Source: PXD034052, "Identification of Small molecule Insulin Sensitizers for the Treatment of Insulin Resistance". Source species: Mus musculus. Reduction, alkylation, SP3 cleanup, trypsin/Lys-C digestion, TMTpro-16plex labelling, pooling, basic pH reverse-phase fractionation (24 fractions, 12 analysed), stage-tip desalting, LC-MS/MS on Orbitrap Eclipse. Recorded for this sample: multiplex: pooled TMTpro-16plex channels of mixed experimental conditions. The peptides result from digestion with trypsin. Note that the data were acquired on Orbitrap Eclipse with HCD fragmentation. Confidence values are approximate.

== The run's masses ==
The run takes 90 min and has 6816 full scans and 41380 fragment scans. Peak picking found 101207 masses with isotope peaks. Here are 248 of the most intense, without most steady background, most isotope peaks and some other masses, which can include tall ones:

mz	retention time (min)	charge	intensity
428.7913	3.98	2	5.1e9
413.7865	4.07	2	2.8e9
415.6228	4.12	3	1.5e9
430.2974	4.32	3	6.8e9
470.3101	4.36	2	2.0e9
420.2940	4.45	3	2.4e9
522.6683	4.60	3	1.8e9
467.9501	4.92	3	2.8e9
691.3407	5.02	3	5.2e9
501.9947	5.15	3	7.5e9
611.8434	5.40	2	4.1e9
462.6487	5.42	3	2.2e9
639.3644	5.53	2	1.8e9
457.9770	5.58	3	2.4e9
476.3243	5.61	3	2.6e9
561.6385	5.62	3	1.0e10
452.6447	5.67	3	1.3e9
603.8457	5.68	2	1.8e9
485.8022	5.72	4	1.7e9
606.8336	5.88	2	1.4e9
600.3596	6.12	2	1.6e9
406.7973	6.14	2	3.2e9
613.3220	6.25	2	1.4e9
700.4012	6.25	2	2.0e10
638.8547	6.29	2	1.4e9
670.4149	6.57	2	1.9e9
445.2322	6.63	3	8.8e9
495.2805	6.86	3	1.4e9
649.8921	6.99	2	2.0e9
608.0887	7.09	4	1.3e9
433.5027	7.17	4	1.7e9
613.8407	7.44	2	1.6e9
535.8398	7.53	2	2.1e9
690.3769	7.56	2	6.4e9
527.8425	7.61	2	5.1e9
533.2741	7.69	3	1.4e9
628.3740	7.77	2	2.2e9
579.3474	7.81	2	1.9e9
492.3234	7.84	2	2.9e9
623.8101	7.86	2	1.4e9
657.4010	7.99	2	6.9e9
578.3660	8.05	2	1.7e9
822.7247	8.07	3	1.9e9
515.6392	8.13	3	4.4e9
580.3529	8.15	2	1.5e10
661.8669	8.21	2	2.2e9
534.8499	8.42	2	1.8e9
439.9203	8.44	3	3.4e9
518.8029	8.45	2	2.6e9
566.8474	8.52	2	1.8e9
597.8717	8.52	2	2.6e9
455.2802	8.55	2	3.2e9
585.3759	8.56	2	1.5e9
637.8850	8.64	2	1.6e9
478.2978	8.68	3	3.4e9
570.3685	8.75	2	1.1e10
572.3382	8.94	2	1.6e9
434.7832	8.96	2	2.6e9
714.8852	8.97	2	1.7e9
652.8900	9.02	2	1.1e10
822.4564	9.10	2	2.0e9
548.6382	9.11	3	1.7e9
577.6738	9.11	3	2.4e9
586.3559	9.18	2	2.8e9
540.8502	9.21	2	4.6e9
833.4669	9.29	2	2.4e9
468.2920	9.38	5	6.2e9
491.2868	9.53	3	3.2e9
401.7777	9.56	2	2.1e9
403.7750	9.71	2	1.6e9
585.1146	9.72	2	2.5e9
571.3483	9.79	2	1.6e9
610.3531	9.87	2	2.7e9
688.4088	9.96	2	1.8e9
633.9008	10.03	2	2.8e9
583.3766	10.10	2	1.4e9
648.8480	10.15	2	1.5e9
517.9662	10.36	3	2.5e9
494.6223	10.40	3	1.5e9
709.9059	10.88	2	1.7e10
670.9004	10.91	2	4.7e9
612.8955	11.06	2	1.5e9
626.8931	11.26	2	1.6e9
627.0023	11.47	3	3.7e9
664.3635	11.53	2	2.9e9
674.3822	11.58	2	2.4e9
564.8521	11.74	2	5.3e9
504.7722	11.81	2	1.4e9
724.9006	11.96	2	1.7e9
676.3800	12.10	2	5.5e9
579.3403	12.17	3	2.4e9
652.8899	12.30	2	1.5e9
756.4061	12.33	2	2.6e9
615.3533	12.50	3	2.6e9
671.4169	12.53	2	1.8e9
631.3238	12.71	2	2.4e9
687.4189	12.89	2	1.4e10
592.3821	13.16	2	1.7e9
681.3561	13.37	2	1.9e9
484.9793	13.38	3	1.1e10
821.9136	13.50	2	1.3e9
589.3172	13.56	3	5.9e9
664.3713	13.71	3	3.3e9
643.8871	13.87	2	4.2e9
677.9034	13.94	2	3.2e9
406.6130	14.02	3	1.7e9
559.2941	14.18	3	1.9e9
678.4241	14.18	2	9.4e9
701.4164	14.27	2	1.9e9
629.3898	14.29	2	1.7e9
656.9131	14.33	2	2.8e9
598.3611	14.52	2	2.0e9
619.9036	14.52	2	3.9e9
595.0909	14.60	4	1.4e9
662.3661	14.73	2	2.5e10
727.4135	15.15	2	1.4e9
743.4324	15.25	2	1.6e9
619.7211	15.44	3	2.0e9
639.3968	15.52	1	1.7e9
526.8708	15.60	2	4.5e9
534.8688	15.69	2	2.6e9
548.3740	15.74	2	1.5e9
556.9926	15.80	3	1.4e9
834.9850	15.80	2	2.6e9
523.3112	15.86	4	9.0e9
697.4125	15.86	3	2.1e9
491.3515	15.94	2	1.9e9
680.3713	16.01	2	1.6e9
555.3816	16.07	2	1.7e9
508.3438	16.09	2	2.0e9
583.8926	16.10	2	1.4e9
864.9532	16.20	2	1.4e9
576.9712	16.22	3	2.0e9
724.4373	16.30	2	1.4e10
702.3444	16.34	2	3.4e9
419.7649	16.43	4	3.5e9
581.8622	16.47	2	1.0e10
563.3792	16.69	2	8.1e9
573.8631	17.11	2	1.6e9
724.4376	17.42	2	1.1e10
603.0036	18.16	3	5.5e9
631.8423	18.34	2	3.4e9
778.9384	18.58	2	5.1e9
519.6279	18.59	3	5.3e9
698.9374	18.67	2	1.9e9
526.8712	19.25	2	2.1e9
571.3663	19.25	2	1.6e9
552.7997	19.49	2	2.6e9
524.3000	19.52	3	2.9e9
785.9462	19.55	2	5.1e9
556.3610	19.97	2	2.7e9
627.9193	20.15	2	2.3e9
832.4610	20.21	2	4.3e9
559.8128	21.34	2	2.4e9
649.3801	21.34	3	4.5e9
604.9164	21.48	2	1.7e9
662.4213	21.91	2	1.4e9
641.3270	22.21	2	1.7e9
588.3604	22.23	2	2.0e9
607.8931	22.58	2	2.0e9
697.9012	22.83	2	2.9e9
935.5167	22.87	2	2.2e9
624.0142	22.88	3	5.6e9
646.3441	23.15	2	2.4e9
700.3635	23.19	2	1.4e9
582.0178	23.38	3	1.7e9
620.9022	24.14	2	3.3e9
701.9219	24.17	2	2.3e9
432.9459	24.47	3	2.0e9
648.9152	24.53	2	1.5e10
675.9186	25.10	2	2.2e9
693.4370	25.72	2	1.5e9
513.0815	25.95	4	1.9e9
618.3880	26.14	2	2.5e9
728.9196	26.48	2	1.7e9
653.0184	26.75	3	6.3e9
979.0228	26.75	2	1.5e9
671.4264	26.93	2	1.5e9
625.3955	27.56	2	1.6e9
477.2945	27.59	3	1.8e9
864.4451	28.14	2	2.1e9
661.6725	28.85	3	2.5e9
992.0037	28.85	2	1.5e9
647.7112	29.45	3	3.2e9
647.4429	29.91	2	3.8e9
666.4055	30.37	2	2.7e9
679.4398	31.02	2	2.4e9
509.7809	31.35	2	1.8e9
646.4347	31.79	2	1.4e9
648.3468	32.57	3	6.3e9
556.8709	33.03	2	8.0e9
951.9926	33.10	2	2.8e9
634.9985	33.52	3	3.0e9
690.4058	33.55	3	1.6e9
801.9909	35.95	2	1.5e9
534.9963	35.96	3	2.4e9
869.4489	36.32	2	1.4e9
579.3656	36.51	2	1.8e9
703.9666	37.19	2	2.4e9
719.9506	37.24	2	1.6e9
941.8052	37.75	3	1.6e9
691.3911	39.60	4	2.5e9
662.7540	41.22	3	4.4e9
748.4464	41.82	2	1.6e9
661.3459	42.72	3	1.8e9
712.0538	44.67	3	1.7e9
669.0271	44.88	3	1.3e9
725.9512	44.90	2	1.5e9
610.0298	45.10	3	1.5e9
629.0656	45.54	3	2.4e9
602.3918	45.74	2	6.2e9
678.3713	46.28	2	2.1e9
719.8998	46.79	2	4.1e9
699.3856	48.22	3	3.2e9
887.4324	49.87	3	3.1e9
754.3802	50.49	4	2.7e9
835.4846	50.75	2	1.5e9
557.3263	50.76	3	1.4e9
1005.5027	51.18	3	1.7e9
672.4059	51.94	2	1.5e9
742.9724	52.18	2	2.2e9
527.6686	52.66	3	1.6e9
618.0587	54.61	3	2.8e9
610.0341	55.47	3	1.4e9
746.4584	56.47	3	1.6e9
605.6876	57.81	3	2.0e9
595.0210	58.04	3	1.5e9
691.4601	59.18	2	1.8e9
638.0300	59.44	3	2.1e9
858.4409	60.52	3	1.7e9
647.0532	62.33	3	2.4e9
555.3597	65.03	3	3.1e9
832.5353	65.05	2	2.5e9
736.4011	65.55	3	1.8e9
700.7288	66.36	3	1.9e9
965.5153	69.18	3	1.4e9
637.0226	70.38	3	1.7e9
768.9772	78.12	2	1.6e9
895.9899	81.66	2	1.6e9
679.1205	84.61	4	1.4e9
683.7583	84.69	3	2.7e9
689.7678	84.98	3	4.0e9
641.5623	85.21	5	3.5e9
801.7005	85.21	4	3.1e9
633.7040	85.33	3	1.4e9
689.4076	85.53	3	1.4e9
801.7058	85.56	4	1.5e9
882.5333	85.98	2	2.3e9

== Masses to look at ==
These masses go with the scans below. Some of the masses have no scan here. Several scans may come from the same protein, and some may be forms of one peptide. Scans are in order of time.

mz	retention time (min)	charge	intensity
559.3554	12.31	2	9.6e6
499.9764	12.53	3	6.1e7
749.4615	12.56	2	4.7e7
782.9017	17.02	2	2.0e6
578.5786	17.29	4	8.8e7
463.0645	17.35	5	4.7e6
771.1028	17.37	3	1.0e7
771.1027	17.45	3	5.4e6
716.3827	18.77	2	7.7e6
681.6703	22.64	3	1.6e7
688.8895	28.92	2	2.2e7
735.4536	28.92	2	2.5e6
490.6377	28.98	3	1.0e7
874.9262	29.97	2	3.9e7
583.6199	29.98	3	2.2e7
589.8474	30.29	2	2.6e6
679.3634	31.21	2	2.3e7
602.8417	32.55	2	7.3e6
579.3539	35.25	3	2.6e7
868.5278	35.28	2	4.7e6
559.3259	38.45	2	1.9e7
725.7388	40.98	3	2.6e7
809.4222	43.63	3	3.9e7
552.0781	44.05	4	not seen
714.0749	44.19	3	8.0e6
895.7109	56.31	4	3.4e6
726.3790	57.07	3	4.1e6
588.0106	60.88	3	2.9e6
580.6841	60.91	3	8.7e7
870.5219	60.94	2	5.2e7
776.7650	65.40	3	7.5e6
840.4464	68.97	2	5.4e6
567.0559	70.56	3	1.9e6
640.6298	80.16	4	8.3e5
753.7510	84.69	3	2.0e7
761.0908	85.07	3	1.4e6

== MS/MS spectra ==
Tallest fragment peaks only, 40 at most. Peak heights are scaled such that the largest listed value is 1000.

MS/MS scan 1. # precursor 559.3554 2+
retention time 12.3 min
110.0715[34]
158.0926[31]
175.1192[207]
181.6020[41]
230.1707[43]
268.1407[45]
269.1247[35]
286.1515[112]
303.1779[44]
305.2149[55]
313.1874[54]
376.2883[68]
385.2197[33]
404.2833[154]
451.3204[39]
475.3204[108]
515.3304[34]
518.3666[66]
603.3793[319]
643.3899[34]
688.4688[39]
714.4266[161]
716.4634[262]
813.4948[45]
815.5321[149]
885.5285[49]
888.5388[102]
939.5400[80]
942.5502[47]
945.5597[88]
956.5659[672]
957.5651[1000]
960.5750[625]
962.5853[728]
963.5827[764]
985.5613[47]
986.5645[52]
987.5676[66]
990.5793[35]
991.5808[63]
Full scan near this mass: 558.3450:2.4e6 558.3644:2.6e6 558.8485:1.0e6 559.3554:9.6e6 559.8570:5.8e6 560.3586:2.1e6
Suggested sequence: (tmtpro)-VAQLVQR
Estimated confidence: confident
Protein: Serine/threonine-protein kinase 24 (Stk24, Q99KH8)
Identified fragments:
158.0926: y1-NH3
175.1192: y1
286.1515: y2-NH3
303.1779: y2
305.2149: cleaved tag
313.1874: int AQL
376.2883: a1
385.2197: y3-NH3
404.2833: b1
475.3204: b2
515.3304: y4
603.3793: b3
643.3899: y5
688.4688: a4
714.4266: y6
716.4634: b4
815.5321: b5

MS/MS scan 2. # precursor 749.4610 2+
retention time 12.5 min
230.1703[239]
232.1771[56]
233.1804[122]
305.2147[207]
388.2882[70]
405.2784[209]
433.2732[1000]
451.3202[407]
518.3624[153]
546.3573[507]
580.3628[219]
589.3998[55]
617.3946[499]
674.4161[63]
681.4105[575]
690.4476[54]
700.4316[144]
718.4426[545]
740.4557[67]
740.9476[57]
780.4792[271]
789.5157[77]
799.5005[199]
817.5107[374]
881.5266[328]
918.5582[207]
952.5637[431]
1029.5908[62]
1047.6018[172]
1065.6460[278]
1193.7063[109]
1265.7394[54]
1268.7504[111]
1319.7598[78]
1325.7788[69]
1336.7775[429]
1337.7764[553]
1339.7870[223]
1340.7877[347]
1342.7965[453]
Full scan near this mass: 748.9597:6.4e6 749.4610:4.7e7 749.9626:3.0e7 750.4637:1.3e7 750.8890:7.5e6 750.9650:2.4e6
Suggested sequence: (tmtpro)-QIATVTEK(tmtpro)
Estimated confidence: confident
Protein: Proteasome subunit beta type-4 (Psmb4, P99026)
Identified fragments:
305.2147: cleaved tag
405.2784: a1
433.2732: b1
451.3202: y1
518.3624: a2
546.3573: b2
580.3628: y2
589.3998: a3
617.3946: b3
681.4105: y3
690.4476: a4
700.4316: b4-H2O
718.4426: b4
740.4557: precursor-H2O(2+)
740.9476: precursor-NH3(2+)
780.4792: y4
789.5157: a5
799.5005: b5-H2O
817.5107: b5
881.5266: y5
918.5582: b6
952.5637: y6
1029.5908: b7-H2O
1047.6018: b7
1065.6460: y7

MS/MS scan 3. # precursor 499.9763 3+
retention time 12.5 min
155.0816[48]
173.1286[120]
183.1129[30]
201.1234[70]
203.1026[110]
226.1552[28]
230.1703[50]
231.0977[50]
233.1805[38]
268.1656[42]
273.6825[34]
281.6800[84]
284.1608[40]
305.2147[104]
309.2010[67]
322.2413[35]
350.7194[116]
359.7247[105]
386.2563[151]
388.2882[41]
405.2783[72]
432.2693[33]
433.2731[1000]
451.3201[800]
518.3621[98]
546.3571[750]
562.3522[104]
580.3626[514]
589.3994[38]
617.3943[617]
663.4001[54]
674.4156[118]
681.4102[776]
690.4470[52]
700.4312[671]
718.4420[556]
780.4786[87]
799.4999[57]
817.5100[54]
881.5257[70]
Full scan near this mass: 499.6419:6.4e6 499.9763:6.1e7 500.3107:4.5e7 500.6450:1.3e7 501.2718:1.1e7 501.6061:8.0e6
Same neutral mass as scan 2, in a different charge state and at about the same time. Recurring here: that scan's b3, b4, b5, y1, y2, y3, y4 and y5.
Suggested sequence: (tmtpro)-QIATVTEK(tmtpro)
Estimated confidence: confident
Protein: Proteasome subunit beta type-4 (Psmb4, P99026)
Identified fragments:
173.1286: int TV-CO
183.1129: int TV-H2O
201.1234: int TV
203.1026: int TE-CO
231.0977: int TE
281.6800: y2-H2O(2+)
305.2147: cleaved tag
405.2783: a1
433.2731: b1
451.3201: y1
518.3621: a2
546.3571: b2
562.3522: y2-H2O
580.3626: y2
589.3994: a3
617.3943: b3
663.4001: y3-H2O
681.4102: y3
690.4470: a4
700.4312: b4-H2O
718.4420: b4
780.4786: y4
799.4999: b5-H2O
817.5100: b5
881.5257: y5

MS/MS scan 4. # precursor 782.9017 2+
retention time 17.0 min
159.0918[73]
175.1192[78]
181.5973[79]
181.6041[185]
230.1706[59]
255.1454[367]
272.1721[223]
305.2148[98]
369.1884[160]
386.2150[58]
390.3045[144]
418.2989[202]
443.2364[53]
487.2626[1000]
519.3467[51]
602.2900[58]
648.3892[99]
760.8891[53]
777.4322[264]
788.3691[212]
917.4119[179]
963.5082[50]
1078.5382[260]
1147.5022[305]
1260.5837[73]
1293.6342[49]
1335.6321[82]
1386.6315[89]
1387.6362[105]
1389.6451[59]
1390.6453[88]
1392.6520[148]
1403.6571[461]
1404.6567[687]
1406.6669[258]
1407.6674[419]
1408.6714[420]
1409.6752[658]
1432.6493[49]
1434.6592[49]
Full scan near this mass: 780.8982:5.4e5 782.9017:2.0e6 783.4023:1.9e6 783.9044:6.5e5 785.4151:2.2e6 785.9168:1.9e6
Suggested sequence: (tmtpro)-ITEEWDTNPR
Estimated confidence: confident
Protein: FYVE, RhoGEF and PH domain-containing protein 3 (Fgd3, O88842)
Identified fragments:
159.0918: W immonium
175.1192: y1
255.1454: y2-NH3
272.1721: y2
305.2148: cleaved tag
369.1884: y3-NH3
386.2150: y3
390.3045: a1
418.2989: b1
487.2626: y4
519.3467: b2
602.2900: y5
648.3892: b3
777.4322: b4
788.3691: y6
917.4119: y7
963.5082: b5
1078.5382: b6
1147.5022: y9
1293.6342: b8

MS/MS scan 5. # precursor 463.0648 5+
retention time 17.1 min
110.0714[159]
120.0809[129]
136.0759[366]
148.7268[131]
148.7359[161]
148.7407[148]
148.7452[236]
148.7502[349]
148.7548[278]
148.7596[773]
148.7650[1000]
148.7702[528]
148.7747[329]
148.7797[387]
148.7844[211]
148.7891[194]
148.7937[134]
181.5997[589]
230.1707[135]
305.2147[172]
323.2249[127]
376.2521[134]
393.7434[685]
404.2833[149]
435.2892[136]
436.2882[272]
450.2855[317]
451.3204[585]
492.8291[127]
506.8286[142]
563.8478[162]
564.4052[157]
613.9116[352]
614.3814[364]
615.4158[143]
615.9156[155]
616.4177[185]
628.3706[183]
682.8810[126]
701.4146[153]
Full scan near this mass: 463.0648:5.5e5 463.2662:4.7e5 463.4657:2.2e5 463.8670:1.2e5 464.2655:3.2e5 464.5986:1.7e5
Suggested sequence: (tmtpro)-VRPEIINESGNPSYK(tmtpro)
Estimated confidence: confident
Protein: Thioredoxin domain-containing protein 12 (Txndc12, Q9CQU0)
Identified fragments:
136.0759: Y immonium
305.2147: cleaved tag
393.7434: b4(2+)
404.2833: b1
450.2855: b5(2+)
451.3204: y1
506.8286: b6(2+)
563.8478: b7(2+)
614.3814: y2
628.3706: b8(2+)
701.4146: y3

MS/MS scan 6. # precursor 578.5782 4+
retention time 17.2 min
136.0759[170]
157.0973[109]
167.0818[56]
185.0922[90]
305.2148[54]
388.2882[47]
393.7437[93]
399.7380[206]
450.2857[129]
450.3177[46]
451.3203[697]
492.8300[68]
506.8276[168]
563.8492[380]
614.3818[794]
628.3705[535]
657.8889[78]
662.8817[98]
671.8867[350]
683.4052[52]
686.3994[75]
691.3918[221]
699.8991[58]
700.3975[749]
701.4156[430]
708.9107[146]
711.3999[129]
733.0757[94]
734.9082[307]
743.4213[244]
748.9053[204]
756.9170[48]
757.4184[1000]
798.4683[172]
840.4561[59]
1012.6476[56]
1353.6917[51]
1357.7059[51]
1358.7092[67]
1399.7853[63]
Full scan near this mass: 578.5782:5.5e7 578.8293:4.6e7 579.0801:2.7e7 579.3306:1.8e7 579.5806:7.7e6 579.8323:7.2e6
The same neutral mass as scan 5, in a different charge state and at about the same time. Recurring here: that scan's b4(2+), b5(2+), b6(2+), b7(2+), b8(2+), y1, y2 and y3.
Suggested sequence: (tmtpro)-VRPEIINESGNPSYK(tmtpro)
Estimated confidence: confident
Protein: Thioredoxin domain-containing protein 12 (Txndc12, Q9CQU0)
Identified fragments:
136.0759: Y immonium
157.0973: int PS-CO
167.0818: int PS-H2O
185.0922: int PS
305.2148: cleaved tag
393.7437: b4(2+)
399.7380: y4(2+)
450.2857: b5(2+)
451.3203: y1
506.8276: b6(2+)
563.8492: b7(2+)
614.3818: y2
628.3705: b8(2+)
662.8817: b9-H2O(2+)
671.8867: b9(2+)
683.4052: y3-H2O
691.3918: b10-H2O(2+)
700.3975: b10(2+)
701.4156: y3
748.9053: b11-NH3(2+)
757.4184: b11(2+)
798.4683: y4
840.4561: b13-H2O(2+)
1012.6476: b6
1399.7853: b10

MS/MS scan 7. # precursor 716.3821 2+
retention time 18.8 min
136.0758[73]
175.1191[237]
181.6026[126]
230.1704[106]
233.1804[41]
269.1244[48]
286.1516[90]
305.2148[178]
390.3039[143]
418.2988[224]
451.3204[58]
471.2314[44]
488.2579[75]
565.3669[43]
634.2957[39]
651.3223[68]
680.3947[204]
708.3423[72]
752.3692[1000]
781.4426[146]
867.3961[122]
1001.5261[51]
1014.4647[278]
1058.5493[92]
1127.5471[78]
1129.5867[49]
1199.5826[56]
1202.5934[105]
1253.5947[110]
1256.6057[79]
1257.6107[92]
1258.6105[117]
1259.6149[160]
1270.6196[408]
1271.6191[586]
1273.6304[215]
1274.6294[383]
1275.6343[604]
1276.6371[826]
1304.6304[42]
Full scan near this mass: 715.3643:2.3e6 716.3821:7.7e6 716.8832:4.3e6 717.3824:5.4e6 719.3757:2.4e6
Suggested sequence: (tmtpro)-IFDTYGGAQR
Estimated confidence: confident
Protein: ELMO domain-containing protein 2 (Elmod2, Q8BGF6)
Identified fragments:
136.0758: Y immonium
175.1191: y1
286.1516: y2-NH3
305.2148: cleaved tag
390.3039: a1
418.2988: b1
471.2314: y5-NH3
488.2579: y5
565.3669: b2
634.2957: y6-NH3
651.3223: y6
680.3947: b3
752.3692: y7
781.4426: b4
867.3961: y8
1001.5261: b6
1014.4647: y9
1058.5493: b7
1129.5867: b8

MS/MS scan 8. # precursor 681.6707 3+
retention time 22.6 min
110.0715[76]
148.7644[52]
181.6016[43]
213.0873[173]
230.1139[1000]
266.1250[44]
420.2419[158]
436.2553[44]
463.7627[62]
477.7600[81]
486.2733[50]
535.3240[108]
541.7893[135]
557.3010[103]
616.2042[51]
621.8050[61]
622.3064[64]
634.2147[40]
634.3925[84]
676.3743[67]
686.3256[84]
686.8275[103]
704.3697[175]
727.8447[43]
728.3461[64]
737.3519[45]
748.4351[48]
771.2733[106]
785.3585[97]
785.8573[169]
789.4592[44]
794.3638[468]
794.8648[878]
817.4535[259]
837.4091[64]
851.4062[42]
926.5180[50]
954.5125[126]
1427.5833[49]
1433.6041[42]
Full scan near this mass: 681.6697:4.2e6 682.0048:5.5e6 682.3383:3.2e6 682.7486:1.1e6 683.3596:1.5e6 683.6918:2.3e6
Suggested sequence: (tmtpro)-DHFLHQC(cam)ETDIIPN
Estimated confidence: confident
Protein: Mitochondrial import inner membrane translocase subunit TIM44 (Timm44, O35857)
Identified fragments:
110.0715: H immonium
213.0873: y2-NH3
230.1139: y2
266.1250: int HQ
420.2419: b1
477.7600: b5(2+)
541.7893: b6(2+)
557.3010: b2
621.8050: b7(2+)
622.3064: b7(2+) isotope
676.3743: a3
686.3256: b8(2+)
686.8275: b8(2+) isotope
704.3697: b3
727.8447: b9-H2O(2+)
728.3461: b9-H2O(2+) isotope
785.3585: b10-H2O(2+)
785.8573: b10-NH3(2+)
789.4592: a4
794.3638: b10(2+)
794.8648: b10(2+) isotope
817.4535: b4
926.5180: a5
954.5125: b5

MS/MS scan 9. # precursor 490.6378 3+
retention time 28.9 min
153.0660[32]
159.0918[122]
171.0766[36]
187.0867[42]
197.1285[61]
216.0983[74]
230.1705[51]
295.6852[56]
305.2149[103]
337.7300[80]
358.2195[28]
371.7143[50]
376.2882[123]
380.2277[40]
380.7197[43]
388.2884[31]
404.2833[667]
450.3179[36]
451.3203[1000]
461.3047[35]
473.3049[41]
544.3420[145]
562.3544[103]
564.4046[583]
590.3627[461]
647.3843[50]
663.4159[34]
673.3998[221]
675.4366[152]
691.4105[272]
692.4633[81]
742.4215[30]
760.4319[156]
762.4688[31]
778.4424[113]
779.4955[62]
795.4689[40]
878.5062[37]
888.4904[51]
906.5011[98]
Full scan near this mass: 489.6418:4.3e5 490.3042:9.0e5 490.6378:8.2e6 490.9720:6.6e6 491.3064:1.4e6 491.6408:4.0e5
Suggested sequence: (tmtpro)-VWTSQLK(tmtpro)
Estimated confidence: confident
Protein: 6-phosphofructo-2-kinase/fructose-2,6-bisphosphatase 2 (Pfkfb2, P70265)
Identified fragments:
159.0918: W immonium
216.0983: int SQ
305.2149: cleaved tag
376.2882: a1
404.2833: b1
451.3203: y1
564.4046: y2
590.3627: b2
663.4159: a3
673.3998: b3-H2O
675.4366: y3-NH3
691.4105: b3
692.4633: y3
760.4319: b4-H2O
762.4688: y4-NH3
778.4424: b4
779.4955: y4
878.5062: a5
888.4904: b5-H2O
906.5011: b5

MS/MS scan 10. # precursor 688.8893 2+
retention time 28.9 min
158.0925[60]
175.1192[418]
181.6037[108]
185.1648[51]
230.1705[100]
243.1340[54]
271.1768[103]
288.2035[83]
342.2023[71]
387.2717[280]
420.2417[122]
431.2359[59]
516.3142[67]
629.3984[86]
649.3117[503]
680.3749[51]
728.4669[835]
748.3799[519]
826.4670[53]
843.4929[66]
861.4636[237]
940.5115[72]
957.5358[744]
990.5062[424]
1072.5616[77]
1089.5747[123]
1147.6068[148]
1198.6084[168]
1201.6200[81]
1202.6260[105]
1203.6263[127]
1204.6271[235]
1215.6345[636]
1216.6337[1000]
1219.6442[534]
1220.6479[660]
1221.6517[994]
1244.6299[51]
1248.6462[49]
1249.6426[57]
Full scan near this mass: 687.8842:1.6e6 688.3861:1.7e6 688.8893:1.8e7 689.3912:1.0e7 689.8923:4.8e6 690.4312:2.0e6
Suggested sequence: (tmtpro)-DNDVIEVLR
Estimated confidence: confident
Protein: Bis(monoacylglycero)phosphate synthase CLN5 (Cln5, Q3UMW8)
Identified fragments:
158.0925: y1-NH3
175.1192: y1
243.1340: int IE
271.1768: y2-NH3
288.2035: y2
342.2023: int VIE
387.2717: y3
420.2417: b1
516.3142: y4
629.3984: y5
649.3117: b3
680.3749: precursor-NH3(2+)
728.4669: y6
748.3799: b4
826.4670: y7-NH3
843.4929: y7
861.4636: b5
940.5115: y8-NH3
957.5358: y8
990.5062: b6
1089.5747: b7

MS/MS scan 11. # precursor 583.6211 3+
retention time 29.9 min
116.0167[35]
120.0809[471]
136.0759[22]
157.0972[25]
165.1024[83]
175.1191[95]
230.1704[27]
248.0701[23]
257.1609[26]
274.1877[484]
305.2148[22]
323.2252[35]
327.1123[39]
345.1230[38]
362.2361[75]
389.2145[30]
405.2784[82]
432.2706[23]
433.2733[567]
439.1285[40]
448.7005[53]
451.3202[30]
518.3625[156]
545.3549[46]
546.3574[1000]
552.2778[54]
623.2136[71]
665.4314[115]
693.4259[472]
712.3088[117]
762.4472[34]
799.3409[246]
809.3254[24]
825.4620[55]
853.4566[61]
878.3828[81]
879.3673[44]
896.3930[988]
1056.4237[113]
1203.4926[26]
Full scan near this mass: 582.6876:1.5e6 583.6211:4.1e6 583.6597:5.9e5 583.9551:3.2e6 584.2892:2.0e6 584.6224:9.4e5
Suggested sequence: (tmtpro)-GAIFC(cam)PSC(cam)YDVR
Estimated confidence: confident
Protein: PDZ and LIM domain protein 7 (Pdlim7, Q3TJD7)
Identified fragments:
120.0809: F immonium
136.0759: Y immonium
175.1191: y1
248.0701: int SC(cam)
257.1609: y2-NH3
274.1877: y2
305.2148: cleaved tag
327.1123: int C(cam)PS-H2O
345.1230: int C(cam)PS
362.2361: b1
389.2145: y3
405.2784: a2
433.2733: b2
439.1285: int C(cam)YD
448.7005: y7(2+)
518.3625: a3
546.3574: b3
552.2778: y4
623.2136: int PSC(cam)YD
665.4314: a4
693.4259: b4
712.3088: y5
799.3409: y6
825.4620: a5
853.4566: b5
878.3828: y7-H2O
879.3673: y7-NH3
896.3930: y7
1056.4237: y8
1203.4926: y9

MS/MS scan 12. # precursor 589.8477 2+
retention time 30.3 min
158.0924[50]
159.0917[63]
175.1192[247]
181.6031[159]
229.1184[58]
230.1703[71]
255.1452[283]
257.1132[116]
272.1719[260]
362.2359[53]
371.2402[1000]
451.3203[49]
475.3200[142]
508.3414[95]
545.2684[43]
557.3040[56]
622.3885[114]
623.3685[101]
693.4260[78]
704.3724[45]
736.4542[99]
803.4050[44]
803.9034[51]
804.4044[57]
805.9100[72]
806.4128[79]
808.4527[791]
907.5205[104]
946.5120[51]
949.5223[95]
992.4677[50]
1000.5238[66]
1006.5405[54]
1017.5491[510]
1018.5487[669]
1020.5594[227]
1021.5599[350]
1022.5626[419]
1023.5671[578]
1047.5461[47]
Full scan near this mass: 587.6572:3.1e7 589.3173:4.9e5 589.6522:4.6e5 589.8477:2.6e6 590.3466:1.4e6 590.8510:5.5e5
Suggested sequence: (tmtpro)-GLFADVPR
Estimated confidence: confident
Protein: Spindle and centriole-associated protein 1 (Spice1, Q8C804)
Identified fragments:
158.0924: y1-NH3
175.1192: y1
255.1452: y2-NH3
272.1719: y2
362.2359: b1
371.2402: y3
475.3200: b2
557.3040: y5
622.3885: b3
693.4260: b4
704.3724: y6
808.4527: b5
907.5205: b6

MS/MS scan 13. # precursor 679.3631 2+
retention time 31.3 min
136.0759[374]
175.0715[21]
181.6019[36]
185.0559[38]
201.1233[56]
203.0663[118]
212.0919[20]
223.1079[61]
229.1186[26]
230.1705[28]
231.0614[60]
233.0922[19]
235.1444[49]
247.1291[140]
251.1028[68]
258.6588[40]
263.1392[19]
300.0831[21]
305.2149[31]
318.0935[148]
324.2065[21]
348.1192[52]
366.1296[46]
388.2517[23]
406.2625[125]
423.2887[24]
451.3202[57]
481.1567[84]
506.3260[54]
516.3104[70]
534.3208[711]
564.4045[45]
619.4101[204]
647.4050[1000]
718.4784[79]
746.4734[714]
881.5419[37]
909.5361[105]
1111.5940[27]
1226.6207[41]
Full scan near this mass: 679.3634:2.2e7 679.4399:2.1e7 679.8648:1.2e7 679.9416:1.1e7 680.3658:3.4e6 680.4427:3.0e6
Suggested sequence: (tmtpro)-TQIVYSDDL
Estimated confidence: confident
Protein: Negative elongation factor E (Nelfe, P19426)
Identified fragments:
136.0759: Y immonium
175.0715: int SD-CO
185.0559: int SD-H2O
203.0663: int SD
223.1079: int YS-CO
229.1186: y2-H2O
231.0614: int DD
233.0922: int YS-H2O
235.1444: int VY-CO
247.1291: y2
251.1028: int YS
263.1392: int VY
300.0831: int SDD-H2O
305.2149: cleaved tag
318.0935: int SDD
348.1192: int YSD-H2O
366.1296: int YSD
406.2625: b1
481.1567: int YSDD
506.3260: a2
516.3104: b2-H2O
534.3208: b2
619.4101: a3
647.4050: b3
718.4784: a4
746.4734: b4
881.5419: a5
909.5361: b5
1111.5940: b7
1226.6207: b8

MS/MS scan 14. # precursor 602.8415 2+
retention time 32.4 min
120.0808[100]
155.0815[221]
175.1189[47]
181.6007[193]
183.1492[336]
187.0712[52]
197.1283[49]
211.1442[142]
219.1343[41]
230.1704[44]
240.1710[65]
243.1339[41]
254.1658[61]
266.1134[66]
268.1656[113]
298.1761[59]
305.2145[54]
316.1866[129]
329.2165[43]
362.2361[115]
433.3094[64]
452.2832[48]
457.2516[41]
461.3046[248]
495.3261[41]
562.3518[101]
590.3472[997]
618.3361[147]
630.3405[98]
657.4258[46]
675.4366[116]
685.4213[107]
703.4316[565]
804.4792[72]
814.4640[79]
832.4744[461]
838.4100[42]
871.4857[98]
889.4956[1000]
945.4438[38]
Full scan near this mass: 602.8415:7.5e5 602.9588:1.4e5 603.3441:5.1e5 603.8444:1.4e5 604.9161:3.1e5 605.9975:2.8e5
Suggested sequence: (tmtpro)-GVEIEGPLS
Estimated confidence: confident
Protein: Proteasome subunit beta type-4 (Psmb4, P99026)
Identified fragments:
155.0815: int GP
183.1492: int PL-CO
187.0712: int EG
211.1442: int PL
219.1343: y2
243.1339: int EI
268.1656: int GPL
298.1761: y3-H2O
305.2145: cleaved tag
316.1866: y3
362.2361: b1
433.3094: a2
461.3046: b2
562.3518: a3
590.3472: b3
675.4366: a4
685.4213: b4-H2O
703.4316: b4
804.4792: a5
814.4640: b5-H2O
832.4744: b5
871.4857: b6-H2O
889.4956: b6

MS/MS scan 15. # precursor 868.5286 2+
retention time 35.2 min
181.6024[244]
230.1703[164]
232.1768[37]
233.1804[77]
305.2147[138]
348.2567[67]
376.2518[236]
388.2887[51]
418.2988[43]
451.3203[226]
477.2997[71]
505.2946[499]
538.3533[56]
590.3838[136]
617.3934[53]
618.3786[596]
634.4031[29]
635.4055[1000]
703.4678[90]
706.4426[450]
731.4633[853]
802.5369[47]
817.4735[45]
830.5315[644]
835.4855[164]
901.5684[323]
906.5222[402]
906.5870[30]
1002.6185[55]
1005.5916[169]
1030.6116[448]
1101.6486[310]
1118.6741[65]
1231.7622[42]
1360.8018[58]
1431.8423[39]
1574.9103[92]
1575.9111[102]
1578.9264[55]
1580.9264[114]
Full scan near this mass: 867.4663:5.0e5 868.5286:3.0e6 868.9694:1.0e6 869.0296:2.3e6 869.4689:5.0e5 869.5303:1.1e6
Suggested sequence: (tmtpro)-AELLVAEAPSK(tmtpro)
Estimated confidence: confident
Protein: Basement membrane-specific heparan sulfate proteoglycan core protein (Hspg2, Q05793)
Identified fragments:
305.2147: cleaved tag
348.2567: a1
376.2518: b1
451.3203: y1
477.2997: a2
505.2946: b2
538.3533: y2
590.3838: a3
617.3934: y3-H2O
618.3786: b3
635.4055: y3
703.4678: a4
706.4426: y4
731.4633: b4
802.5369: a5
817.4735: y5-H2O
830.5315: b5
835.4855: y5
901.5684: b6
906.5222: y6
1002.6185: a7
1005.5916: y7
1030.6116: b7
1101.6486: b8
1118.6741: y8
1231.7622: y9
1360.8018: y10

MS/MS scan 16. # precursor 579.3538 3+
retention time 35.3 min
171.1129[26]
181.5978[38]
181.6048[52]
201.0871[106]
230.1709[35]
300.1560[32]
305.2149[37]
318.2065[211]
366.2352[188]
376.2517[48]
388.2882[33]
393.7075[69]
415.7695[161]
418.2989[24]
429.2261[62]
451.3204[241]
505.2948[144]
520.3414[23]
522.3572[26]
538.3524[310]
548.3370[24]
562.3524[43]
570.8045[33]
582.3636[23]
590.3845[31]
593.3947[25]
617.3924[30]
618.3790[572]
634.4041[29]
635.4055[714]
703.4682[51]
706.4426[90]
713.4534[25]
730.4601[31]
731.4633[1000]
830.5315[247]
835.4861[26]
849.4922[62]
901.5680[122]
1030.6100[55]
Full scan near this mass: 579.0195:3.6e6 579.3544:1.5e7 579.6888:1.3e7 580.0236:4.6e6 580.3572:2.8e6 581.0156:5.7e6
Same neutral mass as scan 15, at another charge and at about the same time. The peaks in common include scan 15's b5, b6, b7, y1, y2, y3, y4 and y5.
Suggested sequence: (tmtpro)-AELLVAEAPSK(tmtpro)
Estimated confidence: confident
Protein: Basement membrane-specific heparan sulfate proteoglycan core protein (Hspg2, Q05793)
Identified fragments:
171.1129: int VA
201.0871: int AE
300.1560: int VAE
305.2149: cleaved tag
318.2065: y3(2+)
376.2517: b1
451.3204: y1
505.2948: b2
520.3414: y2-H2O
538.3524: y2
590.3845: a3
617.3924: y3-H2O
618.3790: b3
635.4055: y3
703.4682: a4
706.4426: y4
713.4534: b4-H2O
731.4633: b4
830.5315: b5
835.4861: y5
901.5680: b6
1030.6100: b7

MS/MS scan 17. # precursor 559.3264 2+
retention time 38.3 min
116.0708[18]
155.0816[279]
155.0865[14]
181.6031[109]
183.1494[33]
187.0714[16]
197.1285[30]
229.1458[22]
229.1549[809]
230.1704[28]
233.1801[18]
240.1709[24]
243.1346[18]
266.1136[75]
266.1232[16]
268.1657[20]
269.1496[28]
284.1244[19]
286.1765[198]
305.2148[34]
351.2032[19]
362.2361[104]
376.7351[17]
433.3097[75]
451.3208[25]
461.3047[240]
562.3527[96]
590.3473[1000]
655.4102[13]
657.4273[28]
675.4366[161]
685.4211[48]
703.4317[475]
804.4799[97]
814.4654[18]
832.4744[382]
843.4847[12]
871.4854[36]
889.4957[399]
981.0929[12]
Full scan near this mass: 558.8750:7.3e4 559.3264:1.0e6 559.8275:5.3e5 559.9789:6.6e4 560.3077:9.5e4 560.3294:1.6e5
Relative to scan 14, the neutral mass is about 87.03 Da lighter. The peaks in common include scan 14's b1, b2, b3, b4, b5 and b6. Moved by the same mass: scan 14's y3 to 229.1549 (y2 here).
Suggested sequence: (tmtpro)-GVEIEGPL
Estimated confidence: confident
Protein: Proteasome subunit beta type-4 (Psmb4, P99026)
Identified fragments:
155.0816: int GP
187.0714: int EG
229.1549: y2
243.1346: int EI
266.1136: int EGP-H2O
268.1657: y3-H2O
284.1244: int EGP
286.1765: y3
305.2148: cleaved tag
362.2361: b1
433.3097: a2
461.3047: b2
562.3527: a3
590.3473: b3
675.4366: a4
685.4211: b4-H2O
703.4317: b4
804.4799: a5
814.4654: b5-H2O
832.4744: b5
871.4854: b6-H2O
889.4957: b6

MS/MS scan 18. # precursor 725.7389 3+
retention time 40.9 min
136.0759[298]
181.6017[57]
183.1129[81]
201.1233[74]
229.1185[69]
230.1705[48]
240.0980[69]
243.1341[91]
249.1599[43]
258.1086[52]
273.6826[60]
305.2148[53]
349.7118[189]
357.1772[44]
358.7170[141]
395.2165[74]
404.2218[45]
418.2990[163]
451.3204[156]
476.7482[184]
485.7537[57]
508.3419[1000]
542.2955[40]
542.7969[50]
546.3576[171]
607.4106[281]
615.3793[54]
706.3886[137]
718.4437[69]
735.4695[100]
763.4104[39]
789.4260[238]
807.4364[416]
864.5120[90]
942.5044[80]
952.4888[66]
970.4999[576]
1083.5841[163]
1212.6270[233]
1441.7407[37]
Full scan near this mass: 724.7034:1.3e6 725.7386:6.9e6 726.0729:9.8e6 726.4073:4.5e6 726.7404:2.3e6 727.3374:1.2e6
Suggested sequence: (tmtpro)-LQC(cam)TYIEVEQVGK(tmtpro)
Estimated confidence: confident
Protein: Secernin-2 (Scrn2, Q8VCA8)
Identified fragments:
136.0759: Y immonium
201.1233: int EV-CO
229.1185: int EV
240.0980: int EQ-H2O
243.1341: int IE
258.1086: int EQ
305.2148: cleaved tag
357.1772: int VEQ
418.2990: b1
451.3204: y1
508.3419: y2
546.3576: b2
607.4106: y3
706.3886: b3
718.4437: y4-NH3
735.4695: y4
789.4260: b4-H2O
807.4364: b4
864.5120: y5
942.5044: a5
952.4888: b5-H2O
970.4999: b5
1083.5841: b6
1212.6270: b7

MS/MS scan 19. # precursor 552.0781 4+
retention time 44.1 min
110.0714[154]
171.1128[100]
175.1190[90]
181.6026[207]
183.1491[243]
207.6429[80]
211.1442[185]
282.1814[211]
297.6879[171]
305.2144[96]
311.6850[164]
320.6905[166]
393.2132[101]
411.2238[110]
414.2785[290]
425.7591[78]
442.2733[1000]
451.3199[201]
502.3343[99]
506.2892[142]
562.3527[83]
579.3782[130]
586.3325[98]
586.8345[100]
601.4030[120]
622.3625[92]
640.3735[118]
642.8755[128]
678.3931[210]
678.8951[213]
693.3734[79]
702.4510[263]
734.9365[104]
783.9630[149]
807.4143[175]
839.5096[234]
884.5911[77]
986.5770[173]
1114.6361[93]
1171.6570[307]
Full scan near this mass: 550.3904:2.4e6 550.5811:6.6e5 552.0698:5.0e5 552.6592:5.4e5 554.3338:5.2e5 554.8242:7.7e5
Suggested sequence: (tmtpro)-HPTPLALGQFHTVTLLR
Estimated confidence: confident
Protein: Basement membrane-specific heparan sulfate proteoglycan core protein (Hspg2, Q05793)
Identified fragments:
110.0714: H immonium
171.1128: int LG
175.1190: y1
183.1491: int PL-CO
211.1442: int PL
282.1814: int PLA
305.2144: cleaved tag
311.6850: b3-H2O(2+)
320.6905: b3(2+)
414.2785: a1
425.7591: b5(2+)
442.2733: b1
502.3343: y4
586.3325: y10(2+)
586.8345: y10(2+) isotope
601.4030: y5
622.3625: b3-H2O
640.3735: b3
642.8755: y11(2+)
678.3931: y12(2+)
678.8951: y12(2+) isotope
702.4510: y6
734.9365: y13(2+)
839.5096: y7
986.5770: y8
1114.6361: y9
1171.6570: y10

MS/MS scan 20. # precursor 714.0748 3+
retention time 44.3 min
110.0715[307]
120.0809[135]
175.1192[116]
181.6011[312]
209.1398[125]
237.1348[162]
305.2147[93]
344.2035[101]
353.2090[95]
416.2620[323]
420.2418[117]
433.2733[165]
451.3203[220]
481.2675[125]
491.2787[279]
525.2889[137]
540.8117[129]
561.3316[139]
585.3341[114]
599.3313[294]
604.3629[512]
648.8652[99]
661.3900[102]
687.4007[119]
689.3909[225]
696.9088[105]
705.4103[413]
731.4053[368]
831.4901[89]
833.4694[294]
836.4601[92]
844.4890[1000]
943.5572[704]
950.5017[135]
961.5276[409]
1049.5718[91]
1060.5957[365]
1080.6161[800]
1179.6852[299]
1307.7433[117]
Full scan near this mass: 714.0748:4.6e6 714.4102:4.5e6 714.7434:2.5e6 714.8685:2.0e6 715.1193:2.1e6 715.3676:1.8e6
Suggested sequence: (tmtpro)-DALTQQVHVLSLDQIR
Estimated confidence: confident
Protein: Protein sprouty homolog 2 (Spry2, Q9QXV8)
Identified fragments:
110.0715: H immonium
175.1192: y1
209.1398: int VH-CO
237.1348: int VH
305.2147: cleaved tag
416.2620: y3
420.2418: b1
491.2787: b2
540.8117: y9(2+)
599.3313: b8(2+)
604.3629: b3
648.8652: b9(2+)
687.4007: b4-H2O
705.4103: b4
731.4053: y6
833.4694: b5
844.4890: y7
943.5572: y8
961.5276: b6
1060.5957: b7
1080.6161: y9
1179.6852: y10
1307.7433: y11

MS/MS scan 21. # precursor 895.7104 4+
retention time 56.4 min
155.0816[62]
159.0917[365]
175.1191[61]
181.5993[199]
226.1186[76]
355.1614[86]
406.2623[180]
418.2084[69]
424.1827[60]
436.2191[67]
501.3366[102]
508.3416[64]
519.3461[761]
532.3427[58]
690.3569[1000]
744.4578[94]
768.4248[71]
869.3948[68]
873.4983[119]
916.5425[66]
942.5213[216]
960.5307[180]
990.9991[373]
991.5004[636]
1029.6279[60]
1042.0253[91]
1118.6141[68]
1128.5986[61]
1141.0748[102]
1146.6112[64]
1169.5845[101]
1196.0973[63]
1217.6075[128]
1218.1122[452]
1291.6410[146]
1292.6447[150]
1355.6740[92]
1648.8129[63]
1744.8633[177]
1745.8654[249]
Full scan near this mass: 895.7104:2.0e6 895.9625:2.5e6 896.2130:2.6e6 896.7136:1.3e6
Suggested sequence: (tmtpro)-TIPQESWPGPTTPSPTSRPPWAVDPAFAER
Estimated confidence: fairly confident
Protein: PDZ and LIM domain protein 7 (Pdlim7, Q3TJD7)
Identified fragments:
155.0816: int PG
159.0917: W immonium
175.1191: y1
226.1186: int PQ
355.1614: int PQE
406.2623: b1
501.3366: b2-H2O
519.3461: b2
690.3569: y6
744.4578: b4
873.4983: b5
942.5213: b6-H2O
960.5307: b6
990.9991: y18(2+)
991.5004: y18(2+) isotope
1118.6141: a7
1128.5986: b7-H2O
1146.6112: b7
1217.6075: y23(2+)
1355.6740: y12

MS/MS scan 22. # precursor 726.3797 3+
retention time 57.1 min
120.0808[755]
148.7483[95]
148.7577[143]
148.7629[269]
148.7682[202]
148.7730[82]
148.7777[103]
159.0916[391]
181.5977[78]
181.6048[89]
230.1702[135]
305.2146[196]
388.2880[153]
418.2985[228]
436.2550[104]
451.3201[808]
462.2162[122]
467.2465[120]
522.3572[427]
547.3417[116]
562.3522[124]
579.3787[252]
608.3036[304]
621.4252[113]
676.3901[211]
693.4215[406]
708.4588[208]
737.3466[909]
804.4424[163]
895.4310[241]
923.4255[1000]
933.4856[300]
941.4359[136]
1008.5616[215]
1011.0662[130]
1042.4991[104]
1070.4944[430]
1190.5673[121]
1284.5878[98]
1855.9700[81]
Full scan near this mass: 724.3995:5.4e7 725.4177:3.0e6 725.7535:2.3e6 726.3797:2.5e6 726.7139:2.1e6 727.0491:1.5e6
Suggested sequence: (tmtpro)-MGDEWFVDSLNQK(tmtpro)
Estimated confidence: confident
Protein: Lysosomal protective protein (Ctsa, P16675)
Identified fragments:
120.0808: F immonium
159.0916: W immonium
305.2146: cleaved tag
436.2550: b1
451.3201: y1
562.3522: y2-NH3
579.3787: y2
608.3036: b3
676.3901: y3-NH3
693.4215: y3
737.3466: b4
895.4310: a5
923.4255: b5
1008.5616: y6
1042.4991: a6
1070.4944: b6
1284.5878: b8

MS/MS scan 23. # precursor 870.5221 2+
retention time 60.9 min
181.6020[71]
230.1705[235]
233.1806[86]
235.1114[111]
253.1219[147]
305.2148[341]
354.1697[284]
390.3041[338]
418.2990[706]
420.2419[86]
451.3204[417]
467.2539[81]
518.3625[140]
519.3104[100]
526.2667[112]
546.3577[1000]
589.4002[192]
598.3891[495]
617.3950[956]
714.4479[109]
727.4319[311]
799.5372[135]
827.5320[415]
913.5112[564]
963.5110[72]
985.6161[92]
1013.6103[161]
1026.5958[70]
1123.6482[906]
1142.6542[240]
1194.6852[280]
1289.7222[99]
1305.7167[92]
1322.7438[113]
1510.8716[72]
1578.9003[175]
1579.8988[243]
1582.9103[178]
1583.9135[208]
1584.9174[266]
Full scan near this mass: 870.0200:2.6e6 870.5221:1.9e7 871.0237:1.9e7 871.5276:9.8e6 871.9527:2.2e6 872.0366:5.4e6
Suggested sequence: (tmtpro)-LQAPIWEFK(tmtpro)
Estimated confidence: confident
Protein: Bis(monoacylglycero)phosphate synthase CLN5 (Cln5, Q3UMW8)
Identified fragments:
305.2148: cleaved tag
390.3041: a1
418.2990: b1
451.3204: y1
518.3625: a2
526.2667: int PIWE
546.3577: b2
589.4002: a3
598.3891: y2
617.3950: b3
714.4479: b4
727.4319: y3
799.5372: a5
827.5320: b5
913.5112: y4
985.6161: a6
1013.6103: b6
1026.5958: y5
1123.6482: y6
1142.6542: b7
1194.6852: y7
1289.7222: b8
1305.7167: y8-NH3
1322.7438: y8

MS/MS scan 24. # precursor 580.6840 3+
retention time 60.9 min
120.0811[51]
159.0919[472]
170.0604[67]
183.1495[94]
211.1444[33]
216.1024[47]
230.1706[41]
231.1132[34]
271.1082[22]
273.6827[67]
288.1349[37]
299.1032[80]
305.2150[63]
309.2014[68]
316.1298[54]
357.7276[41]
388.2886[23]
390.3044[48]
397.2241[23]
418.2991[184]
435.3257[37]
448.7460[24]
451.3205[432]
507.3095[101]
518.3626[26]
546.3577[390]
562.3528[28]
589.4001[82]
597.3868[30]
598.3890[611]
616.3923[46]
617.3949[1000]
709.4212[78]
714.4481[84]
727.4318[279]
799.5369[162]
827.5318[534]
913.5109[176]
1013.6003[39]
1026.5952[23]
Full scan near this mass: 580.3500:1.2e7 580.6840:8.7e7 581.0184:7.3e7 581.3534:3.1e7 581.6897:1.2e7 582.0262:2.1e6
The same neutral mass as scan 23, in a different charge state and at about the same time. Shared peaks include that scan's b3, b4, b5, y1, y2, y3, y4 and y5.
Suggested sequence: (tmtpro)-LQAPIWEFK(tmtpro)
Estimated confidence: confident
Protein: Bis(monoacylglycero)phosphate synthase CLN5 (Cln5, Q3UMW8)
Identified fragments:
120.0811: F immonium
159.0919: W immonium
183.1495: int PI-CO
211.1444: int PI
288.1349: int WE-CO
305.2150: cleaved tag
316.1298: int WE
390.3044: a1
397.2241: int PIW
418.2991: b1
448.7460: y4-NH3(2+)
451.3205: y1
518.3626: a2
546.3577: b2
589.4001: a3
598.3890: y2
617.3949: b3
709.4212: y3-H2O
714.4481: b4
727.4318: y3
799.5369: a5
827.5318: b5
913.5109: y4
1026.5952: y5

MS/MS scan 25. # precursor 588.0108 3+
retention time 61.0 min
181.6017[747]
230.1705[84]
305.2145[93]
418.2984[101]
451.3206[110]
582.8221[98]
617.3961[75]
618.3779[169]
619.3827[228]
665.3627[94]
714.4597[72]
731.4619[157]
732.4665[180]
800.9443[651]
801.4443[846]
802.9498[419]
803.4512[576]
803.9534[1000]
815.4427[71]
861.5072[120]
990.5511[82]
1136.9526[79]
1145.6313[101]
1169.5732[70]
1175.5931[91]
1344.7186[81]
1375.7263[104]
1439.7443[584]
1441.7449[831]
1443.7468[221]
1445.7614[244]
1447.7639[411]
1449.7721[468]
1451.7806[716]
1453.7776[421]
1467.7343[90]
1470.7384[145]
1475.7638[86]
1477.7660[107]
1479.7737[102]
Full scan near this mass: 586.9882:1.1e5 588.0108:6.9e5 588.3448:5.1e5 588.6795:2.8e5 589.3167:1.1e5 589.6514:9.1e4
Suggested sequence: unidentified

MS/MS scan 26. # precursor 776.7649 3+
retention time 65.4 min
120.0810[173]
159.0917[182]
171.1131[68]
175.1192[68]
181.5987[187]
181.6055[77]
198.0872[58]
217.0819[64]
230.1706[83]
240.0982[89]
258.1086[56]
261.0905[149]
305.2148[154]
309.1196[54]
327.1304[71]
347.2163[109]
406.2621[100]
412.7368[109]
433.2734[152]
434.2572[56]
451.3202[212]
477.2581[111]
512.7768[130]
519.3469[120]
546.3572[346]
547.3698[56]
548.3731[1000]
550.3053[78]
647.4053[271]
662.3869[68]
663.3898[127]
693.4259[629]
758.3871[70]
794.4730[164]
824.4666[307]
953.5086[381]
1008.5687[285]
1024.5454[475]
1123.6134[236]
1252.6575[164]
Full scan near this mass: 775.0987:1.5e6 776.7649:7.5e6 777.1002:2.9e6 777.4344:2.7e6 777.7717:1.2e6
Suggested sequence: (tmtpro)-QLFMEAVEQSEALPK(tmtpro)
Estimated confidence: confident
Protein: Transport and Golgi organization 2 homolog (Tango2, P54797)
Identified fragments:
120.0810: F immonium
171.1131: int AV
217.0819: int SE
240.0982: int EQ-H2O
258.1086: int EQ
261.0905: int ME
305.2148: cleaved tag
433.2734: b1
451.3202: y1
546.3572: b2
548.3731: y2
693.4259: b3
824.4666: b4
953.5086: b5
1024.5454: b6
1123.6134: b7
1252.6575: b8

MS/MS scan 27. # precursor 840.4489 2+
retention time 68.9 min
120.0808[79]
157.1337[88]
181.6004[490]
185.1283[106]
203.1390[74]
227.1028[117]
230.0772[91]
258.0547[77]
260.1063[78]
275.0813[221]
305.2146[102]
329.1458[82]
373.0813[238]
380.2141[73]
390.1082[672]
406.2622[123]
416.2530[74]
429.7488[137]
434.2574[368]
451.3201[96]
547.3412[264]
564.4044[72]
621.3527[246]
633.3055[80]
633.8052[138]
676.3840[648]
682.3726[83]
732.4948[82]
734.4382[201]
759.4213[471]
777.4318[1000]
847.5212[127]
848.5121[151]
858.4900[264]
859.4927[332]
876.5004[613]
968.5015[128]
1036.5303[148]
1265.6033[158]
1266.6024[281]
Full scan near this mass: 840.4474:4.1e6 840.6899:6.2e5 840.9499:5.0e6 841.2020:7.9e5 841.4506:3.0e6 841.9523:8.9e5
Suggested sequence: (tmtpro)-ELETVC(cam)NDVLAL
Estimated confidence: confident
Protein: 14-3-3 protein eta (Ywhah, P68510)
Identified fragments:
185.1283: y2-H2O
203.1390: y2
230.0772: int ND
260.1063: int VC(cam)
275.0813: int C(cam)N
305.2146: cleaved tag
329.1458: int NDV
390.1082: int C(cam)ND
406.2622: a1
434.2574: b1
547.3412: b2
676.3840: b3
759.4213: b4-H2O
777.4318: b4
858.4900: b5-H2O
876.5004: b5
1036.5303: b6
1265.6033: b8

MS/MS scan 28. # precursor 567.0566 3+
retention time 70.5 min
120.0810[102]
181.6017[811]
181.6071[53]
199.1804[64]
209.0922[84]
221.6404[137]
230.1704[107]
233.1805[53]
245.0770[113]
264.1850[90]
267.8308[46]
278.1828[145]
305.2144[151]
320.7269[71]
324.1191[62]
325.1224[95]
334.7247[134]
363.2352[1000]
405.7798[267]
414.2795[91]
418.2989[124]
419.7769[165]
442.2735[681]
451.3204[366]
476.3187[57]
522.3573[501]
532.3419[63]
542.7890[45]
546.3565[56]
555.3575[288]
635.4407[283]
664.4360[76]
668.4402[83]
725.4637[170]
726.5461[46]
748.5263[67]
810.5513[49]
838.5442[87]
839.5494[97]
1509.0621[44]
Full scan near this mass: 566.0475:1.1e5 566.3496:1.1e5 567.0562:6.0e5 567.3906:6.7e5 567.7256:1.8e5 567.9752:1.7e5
Suggested sequence: (tmtpro)-HLLGLLLIAK(tmtpro)
Estimated confidence: confident
Protein: Peroxisomal carnitine O-octanoyltransferase (Crot, Q9DC50)
Identified fragments:
221.6404: b1(2+)
278.1828: b2(2+)
305.2144: cleaved tag
334.7247: b3(2+)
363.2352: b4(2+)
414.2795: a1
419.7769: b5(2+)
442.2735: b1
451.3204: y1
476.3187: b6(2+)
522.3573: y2
555.3575: b2
635.4407: y3
668.4402: b3
725.4637: b4
748.5263: y4
810.5513: a5
838.5442: b5

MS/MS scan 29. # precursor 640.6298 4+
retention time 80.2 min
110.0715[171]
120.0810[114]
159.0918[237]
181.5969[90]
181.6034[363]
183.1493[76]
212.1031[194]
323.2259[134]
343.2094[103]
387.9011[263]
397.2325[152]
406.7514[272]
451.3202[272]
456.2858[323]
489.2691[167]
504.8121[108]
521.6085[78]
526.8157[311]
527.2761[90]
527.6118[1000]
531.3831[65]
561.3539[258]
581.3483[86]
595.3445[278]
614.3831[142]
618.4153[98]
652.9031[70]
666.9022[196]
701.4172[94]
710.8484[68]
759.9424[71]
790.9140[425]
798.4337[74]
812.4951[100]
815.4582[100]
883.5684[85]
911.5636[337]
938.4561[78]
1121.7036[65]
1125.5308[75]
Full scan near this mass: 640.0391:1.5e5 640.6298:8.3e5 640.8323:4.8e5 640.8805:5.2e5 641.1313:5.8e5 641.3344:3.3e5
Suggested sequence: (tmtpro)-LLSHGVPLPNWLINSYK(tmtpro)
Estimated confidence: confident
Protein: Nuclear pore complex protein Nup160 (Nup160, Q9Z0W3)
Identified fragments:
110.0715: H immonium
159.0918: W immonium
212.1031: int PN
406.7514: b5(2+)
451.3202: y1
456.2858: b6(2+)
504.8121: b7(2+)
531.3831: b2
561.3539: b8(2+)
614.3831: y2
618.4153: b3
666.9022: b10(2+)
701.4172: y3
759.9424: b11(2+)
798.4337: y4-NH3
812.4951: b5
815.4582: y4
883.5684: a6
911.5636: b6
1121.7036: b8

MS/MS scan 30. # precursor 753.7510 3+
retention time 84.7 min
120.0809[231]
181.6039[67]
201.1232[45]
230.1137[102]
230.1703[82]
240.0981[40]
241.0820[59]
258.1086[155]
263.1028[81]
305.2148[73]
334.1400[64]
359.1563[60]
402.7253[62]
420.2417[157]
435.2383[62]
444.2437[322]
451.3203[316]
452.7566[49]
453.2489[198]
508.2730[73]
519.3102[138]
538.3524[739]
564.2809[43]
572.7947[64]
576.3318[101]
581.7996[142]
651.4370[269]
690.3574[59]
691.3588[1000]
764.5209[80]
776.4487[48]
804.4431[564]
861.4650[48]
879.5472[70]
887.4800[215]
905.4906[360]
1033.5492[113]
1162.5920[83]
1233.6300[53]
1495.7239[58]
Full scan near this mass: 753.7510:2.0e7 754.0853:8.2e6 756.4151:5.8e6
Suggested sequence: (tmtpro)-DVGDLTQEAFDLISK(tmtpro)
Estimated confidence: confident
Protein: Geminin (Gmnn, O88513)
Identified fragments:
120.0809: F immonium
201.1232: int IS
230.1137: int TQ
240.0981: int QE-H2O
258.1086: int QE
263.1028: int FD
305.2148: cleaved tag
334.1400: int AFD
359.1563: int TQE
420.2417: b1
451.3203: y1
519.3102: b2
538.3524: y2
576.3318: b3
651.4370: y3
691.3588: b4
764.5209: y4
776.4487: a5
804.4431: b5
879.5472: y5
887.4800: b6-H2O
905.4906: b6
1033.5492: b7
1162.5920: b8
1233.6300: b9
1495.7239: b11

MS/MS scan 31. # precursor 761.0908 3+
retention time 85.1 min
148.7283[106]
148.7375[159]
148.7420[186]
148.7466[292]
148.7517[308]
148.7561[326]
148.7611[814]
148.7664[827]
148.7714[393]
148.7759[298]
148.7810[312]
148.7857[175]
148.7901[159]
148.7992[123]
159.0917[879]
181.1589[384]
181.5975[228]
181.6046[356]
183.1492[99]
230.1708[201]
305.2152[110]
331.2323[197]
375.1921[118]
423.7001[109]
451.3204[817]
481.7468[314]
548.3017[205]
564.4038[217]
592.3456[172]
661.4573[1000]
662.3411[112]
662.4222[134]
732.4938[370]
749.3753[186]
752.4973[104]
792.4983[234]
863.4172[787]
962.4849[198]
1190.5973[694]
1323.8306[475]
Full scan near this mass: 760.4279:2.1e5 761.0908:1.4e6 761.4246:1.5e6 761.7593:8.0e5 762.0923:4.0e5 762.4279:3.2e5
Suggested sequence: (tmtpro)-NENSNVLDWLMPLK(tmtpro)
Estimated confidence: confident
Protein: Sacsin (Sacs, Q9JLC8)
Identified fragments:
159.0917: W immonium
305.2152: cleaved tag
331.2323: y3(2+)
451.3204: y1
548.3017: b2
564.4038: y2
661.4573: y3
662.3411: b3
749.3753: b4
792.4983: y4
863.4172: b5
962.4849: b6
1190.5973: b8

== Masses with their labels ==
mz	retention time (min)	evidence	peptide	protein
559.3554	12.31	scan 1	(tmtpro)-VAQLVQR	Stk24
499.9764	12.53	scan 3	(tmtpro)-QIATVTEK(tmtpro)	Psmb4
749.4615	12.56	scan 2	(tmtpro)-QIATVTEK(tmtpro)	Psmb4
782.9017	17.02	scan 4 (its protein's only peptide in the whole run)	(tmtpro)-ITEEWDTNPR	Fgd3 (rests on one peptide)
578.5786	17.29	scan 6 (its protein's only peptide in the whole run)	(tmtpro)-VRPEIINESGNPSYK(tmtpro)	Txndc12 (rests on one peptide)
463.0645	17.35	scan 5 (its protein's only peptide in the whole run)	(tmtpro)-VRPEIINESGNPSYK(tmtpro)	Txndc12 (rests on one peptide)
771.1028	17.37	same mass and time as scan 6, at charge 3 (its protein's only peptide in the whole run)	(tmtpro)-VRPEIINESGNPSYK(tmtpro)	Txndc12 (rests on one peptide)
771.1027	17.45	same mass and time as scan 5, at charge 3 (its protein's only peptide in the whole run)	(tmtpro)-VRPEIINESGNPSYK(tmtpro)	Txndc12 (rests on one peptide)
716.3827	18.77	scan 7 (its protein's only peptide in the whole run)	(tmtpro)-IFDTYGGAQR	Elmod2 (rests on one peptide)
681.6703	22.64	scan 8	(tmtpro)-DHFLHQC(cam)ETDIIPN	Timm44
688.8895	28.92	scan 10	(tmtpro)-DNDVIEVLR	Cln5
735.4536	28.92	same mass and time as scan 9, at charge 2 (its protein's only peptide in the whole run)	(tmtpro)-VWTSQLK(tmtpro)	Pfkfb2 (rests on one peptide)
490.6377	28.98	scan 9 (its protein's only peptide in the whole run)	(tmtpro)-VWTSQLK(tmtpro)	Pfkfb2 (rests on one peptide)
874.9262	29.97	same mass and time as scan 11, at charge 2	(tmtpro)-GAIFC(cam)PSC(cam)YDVR	Pdlim7
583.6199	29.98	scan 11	(tmtpro)-GAIFC(cam)PSC(cam)YDVR	Pdlim7
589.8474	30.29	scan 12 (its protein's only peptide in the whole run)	(tmtpro)-GLFADVPR	Spice1 (rests on one peptide)
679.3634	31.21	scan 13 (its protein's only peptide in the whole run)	(tmtpro)-TQIVYSDDL	Nelfe (rests on one peptide)
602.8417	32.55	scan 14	(tmtpro)-GVEIEGPLS	Psmb4
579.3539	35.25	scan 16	(tmtpro)-AELLVAEAPSK(tmtpro)	Hspg2
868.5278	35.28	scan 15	(tmtpro)-AELLVAEAPSK(tmtpro)	Hspg2
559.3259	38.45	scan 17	(tmtpro)-GVEIEGPL	Psmb4
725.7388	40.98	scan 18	(tmtpro)-LQC(cam)TYIEVEQVGK(tmtpro)	Scrn2
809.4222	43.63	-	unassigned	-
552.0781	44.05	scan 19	(tmtpro)-HPTPLALGQFHTVTLLR	Hspg2
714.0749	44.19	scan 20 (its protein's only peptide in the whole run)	(tmtpro)-DALTQQVHVLSLDQIR	Spry2 (rests on one peptide)
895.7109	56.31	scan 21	(tmtpro)-TIPQESWPGPTTPSPTSRPPWAVDPAFAER	Pdlim7
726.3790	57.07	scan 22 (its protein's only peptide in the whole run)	(tmtpro)-MGDEWFVDSLNQK(tmtpro)	Ctsa (rests on one peptide)
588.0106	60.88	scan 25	unassigned	-
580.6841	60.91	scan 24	(tmtpro)-LQAPIWEFK(tmtpro)	Cln5
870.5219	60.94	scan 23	(tmtpro)-LQAPIWEFK(tmtpro)	Cln5
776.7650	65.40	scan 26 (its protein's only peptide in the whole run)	(tmtpro)-QLFMEAVEQSEALPK(tmtpro)	Tango2 (rests on one peptide)
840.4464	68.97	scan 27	(tmtpro)-ELETVC(cam)NDVLAL	Ywhah
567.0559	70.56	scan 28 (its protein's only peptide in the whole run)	(tmtpro)-HLLGLLLIAK(tmtpro)	Crot (rests on one peptide)
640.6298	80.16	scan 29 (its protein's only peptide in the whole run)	(tmtpro)-LLSHGVPLPNWLINSYK(tmtpro)	Nup160 (rests on one peptide)
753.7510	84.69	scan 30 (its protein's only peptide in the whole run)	(tmtpro)-DVGDLTQEAFDLISK(tmtpro)	Gmnn (rests on one peptide)
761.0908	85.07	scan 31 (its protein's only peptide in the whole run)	(tmtpro)-NENSNVLDWLMPLK(tmtpro)	Sacs (rests on one peptide)

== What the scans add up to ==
- Scans 2, 3, 14 and 17: 3 peptides of Proteasome subunit beta type-4 (Psmb4, P99026). These scans cover residues 233-249 of its 264 residues.
- Scans 10, 23 and 24: 2 peptides of Bis(monoacylglycero)phosphate synthase CLN5 (Cln5, Q3UMW8). These scans cover residues 71-88 of its 341 residues.
- Scans 11 and 21: 2 peptides of PDZ and LIM domain protein 7 (Pdlim7, Q3TJD7). These scans cover residues 204-233 and 325-336 of its 457 residues.
- Scans 15, 16 and 19: 2 peptides of Basement membrane-specific heparan sulfate proteoglycan core protein (Hspg2, Q05793). These scans cover residues 1758-1768 and 3066-3082 of its 3707 residues.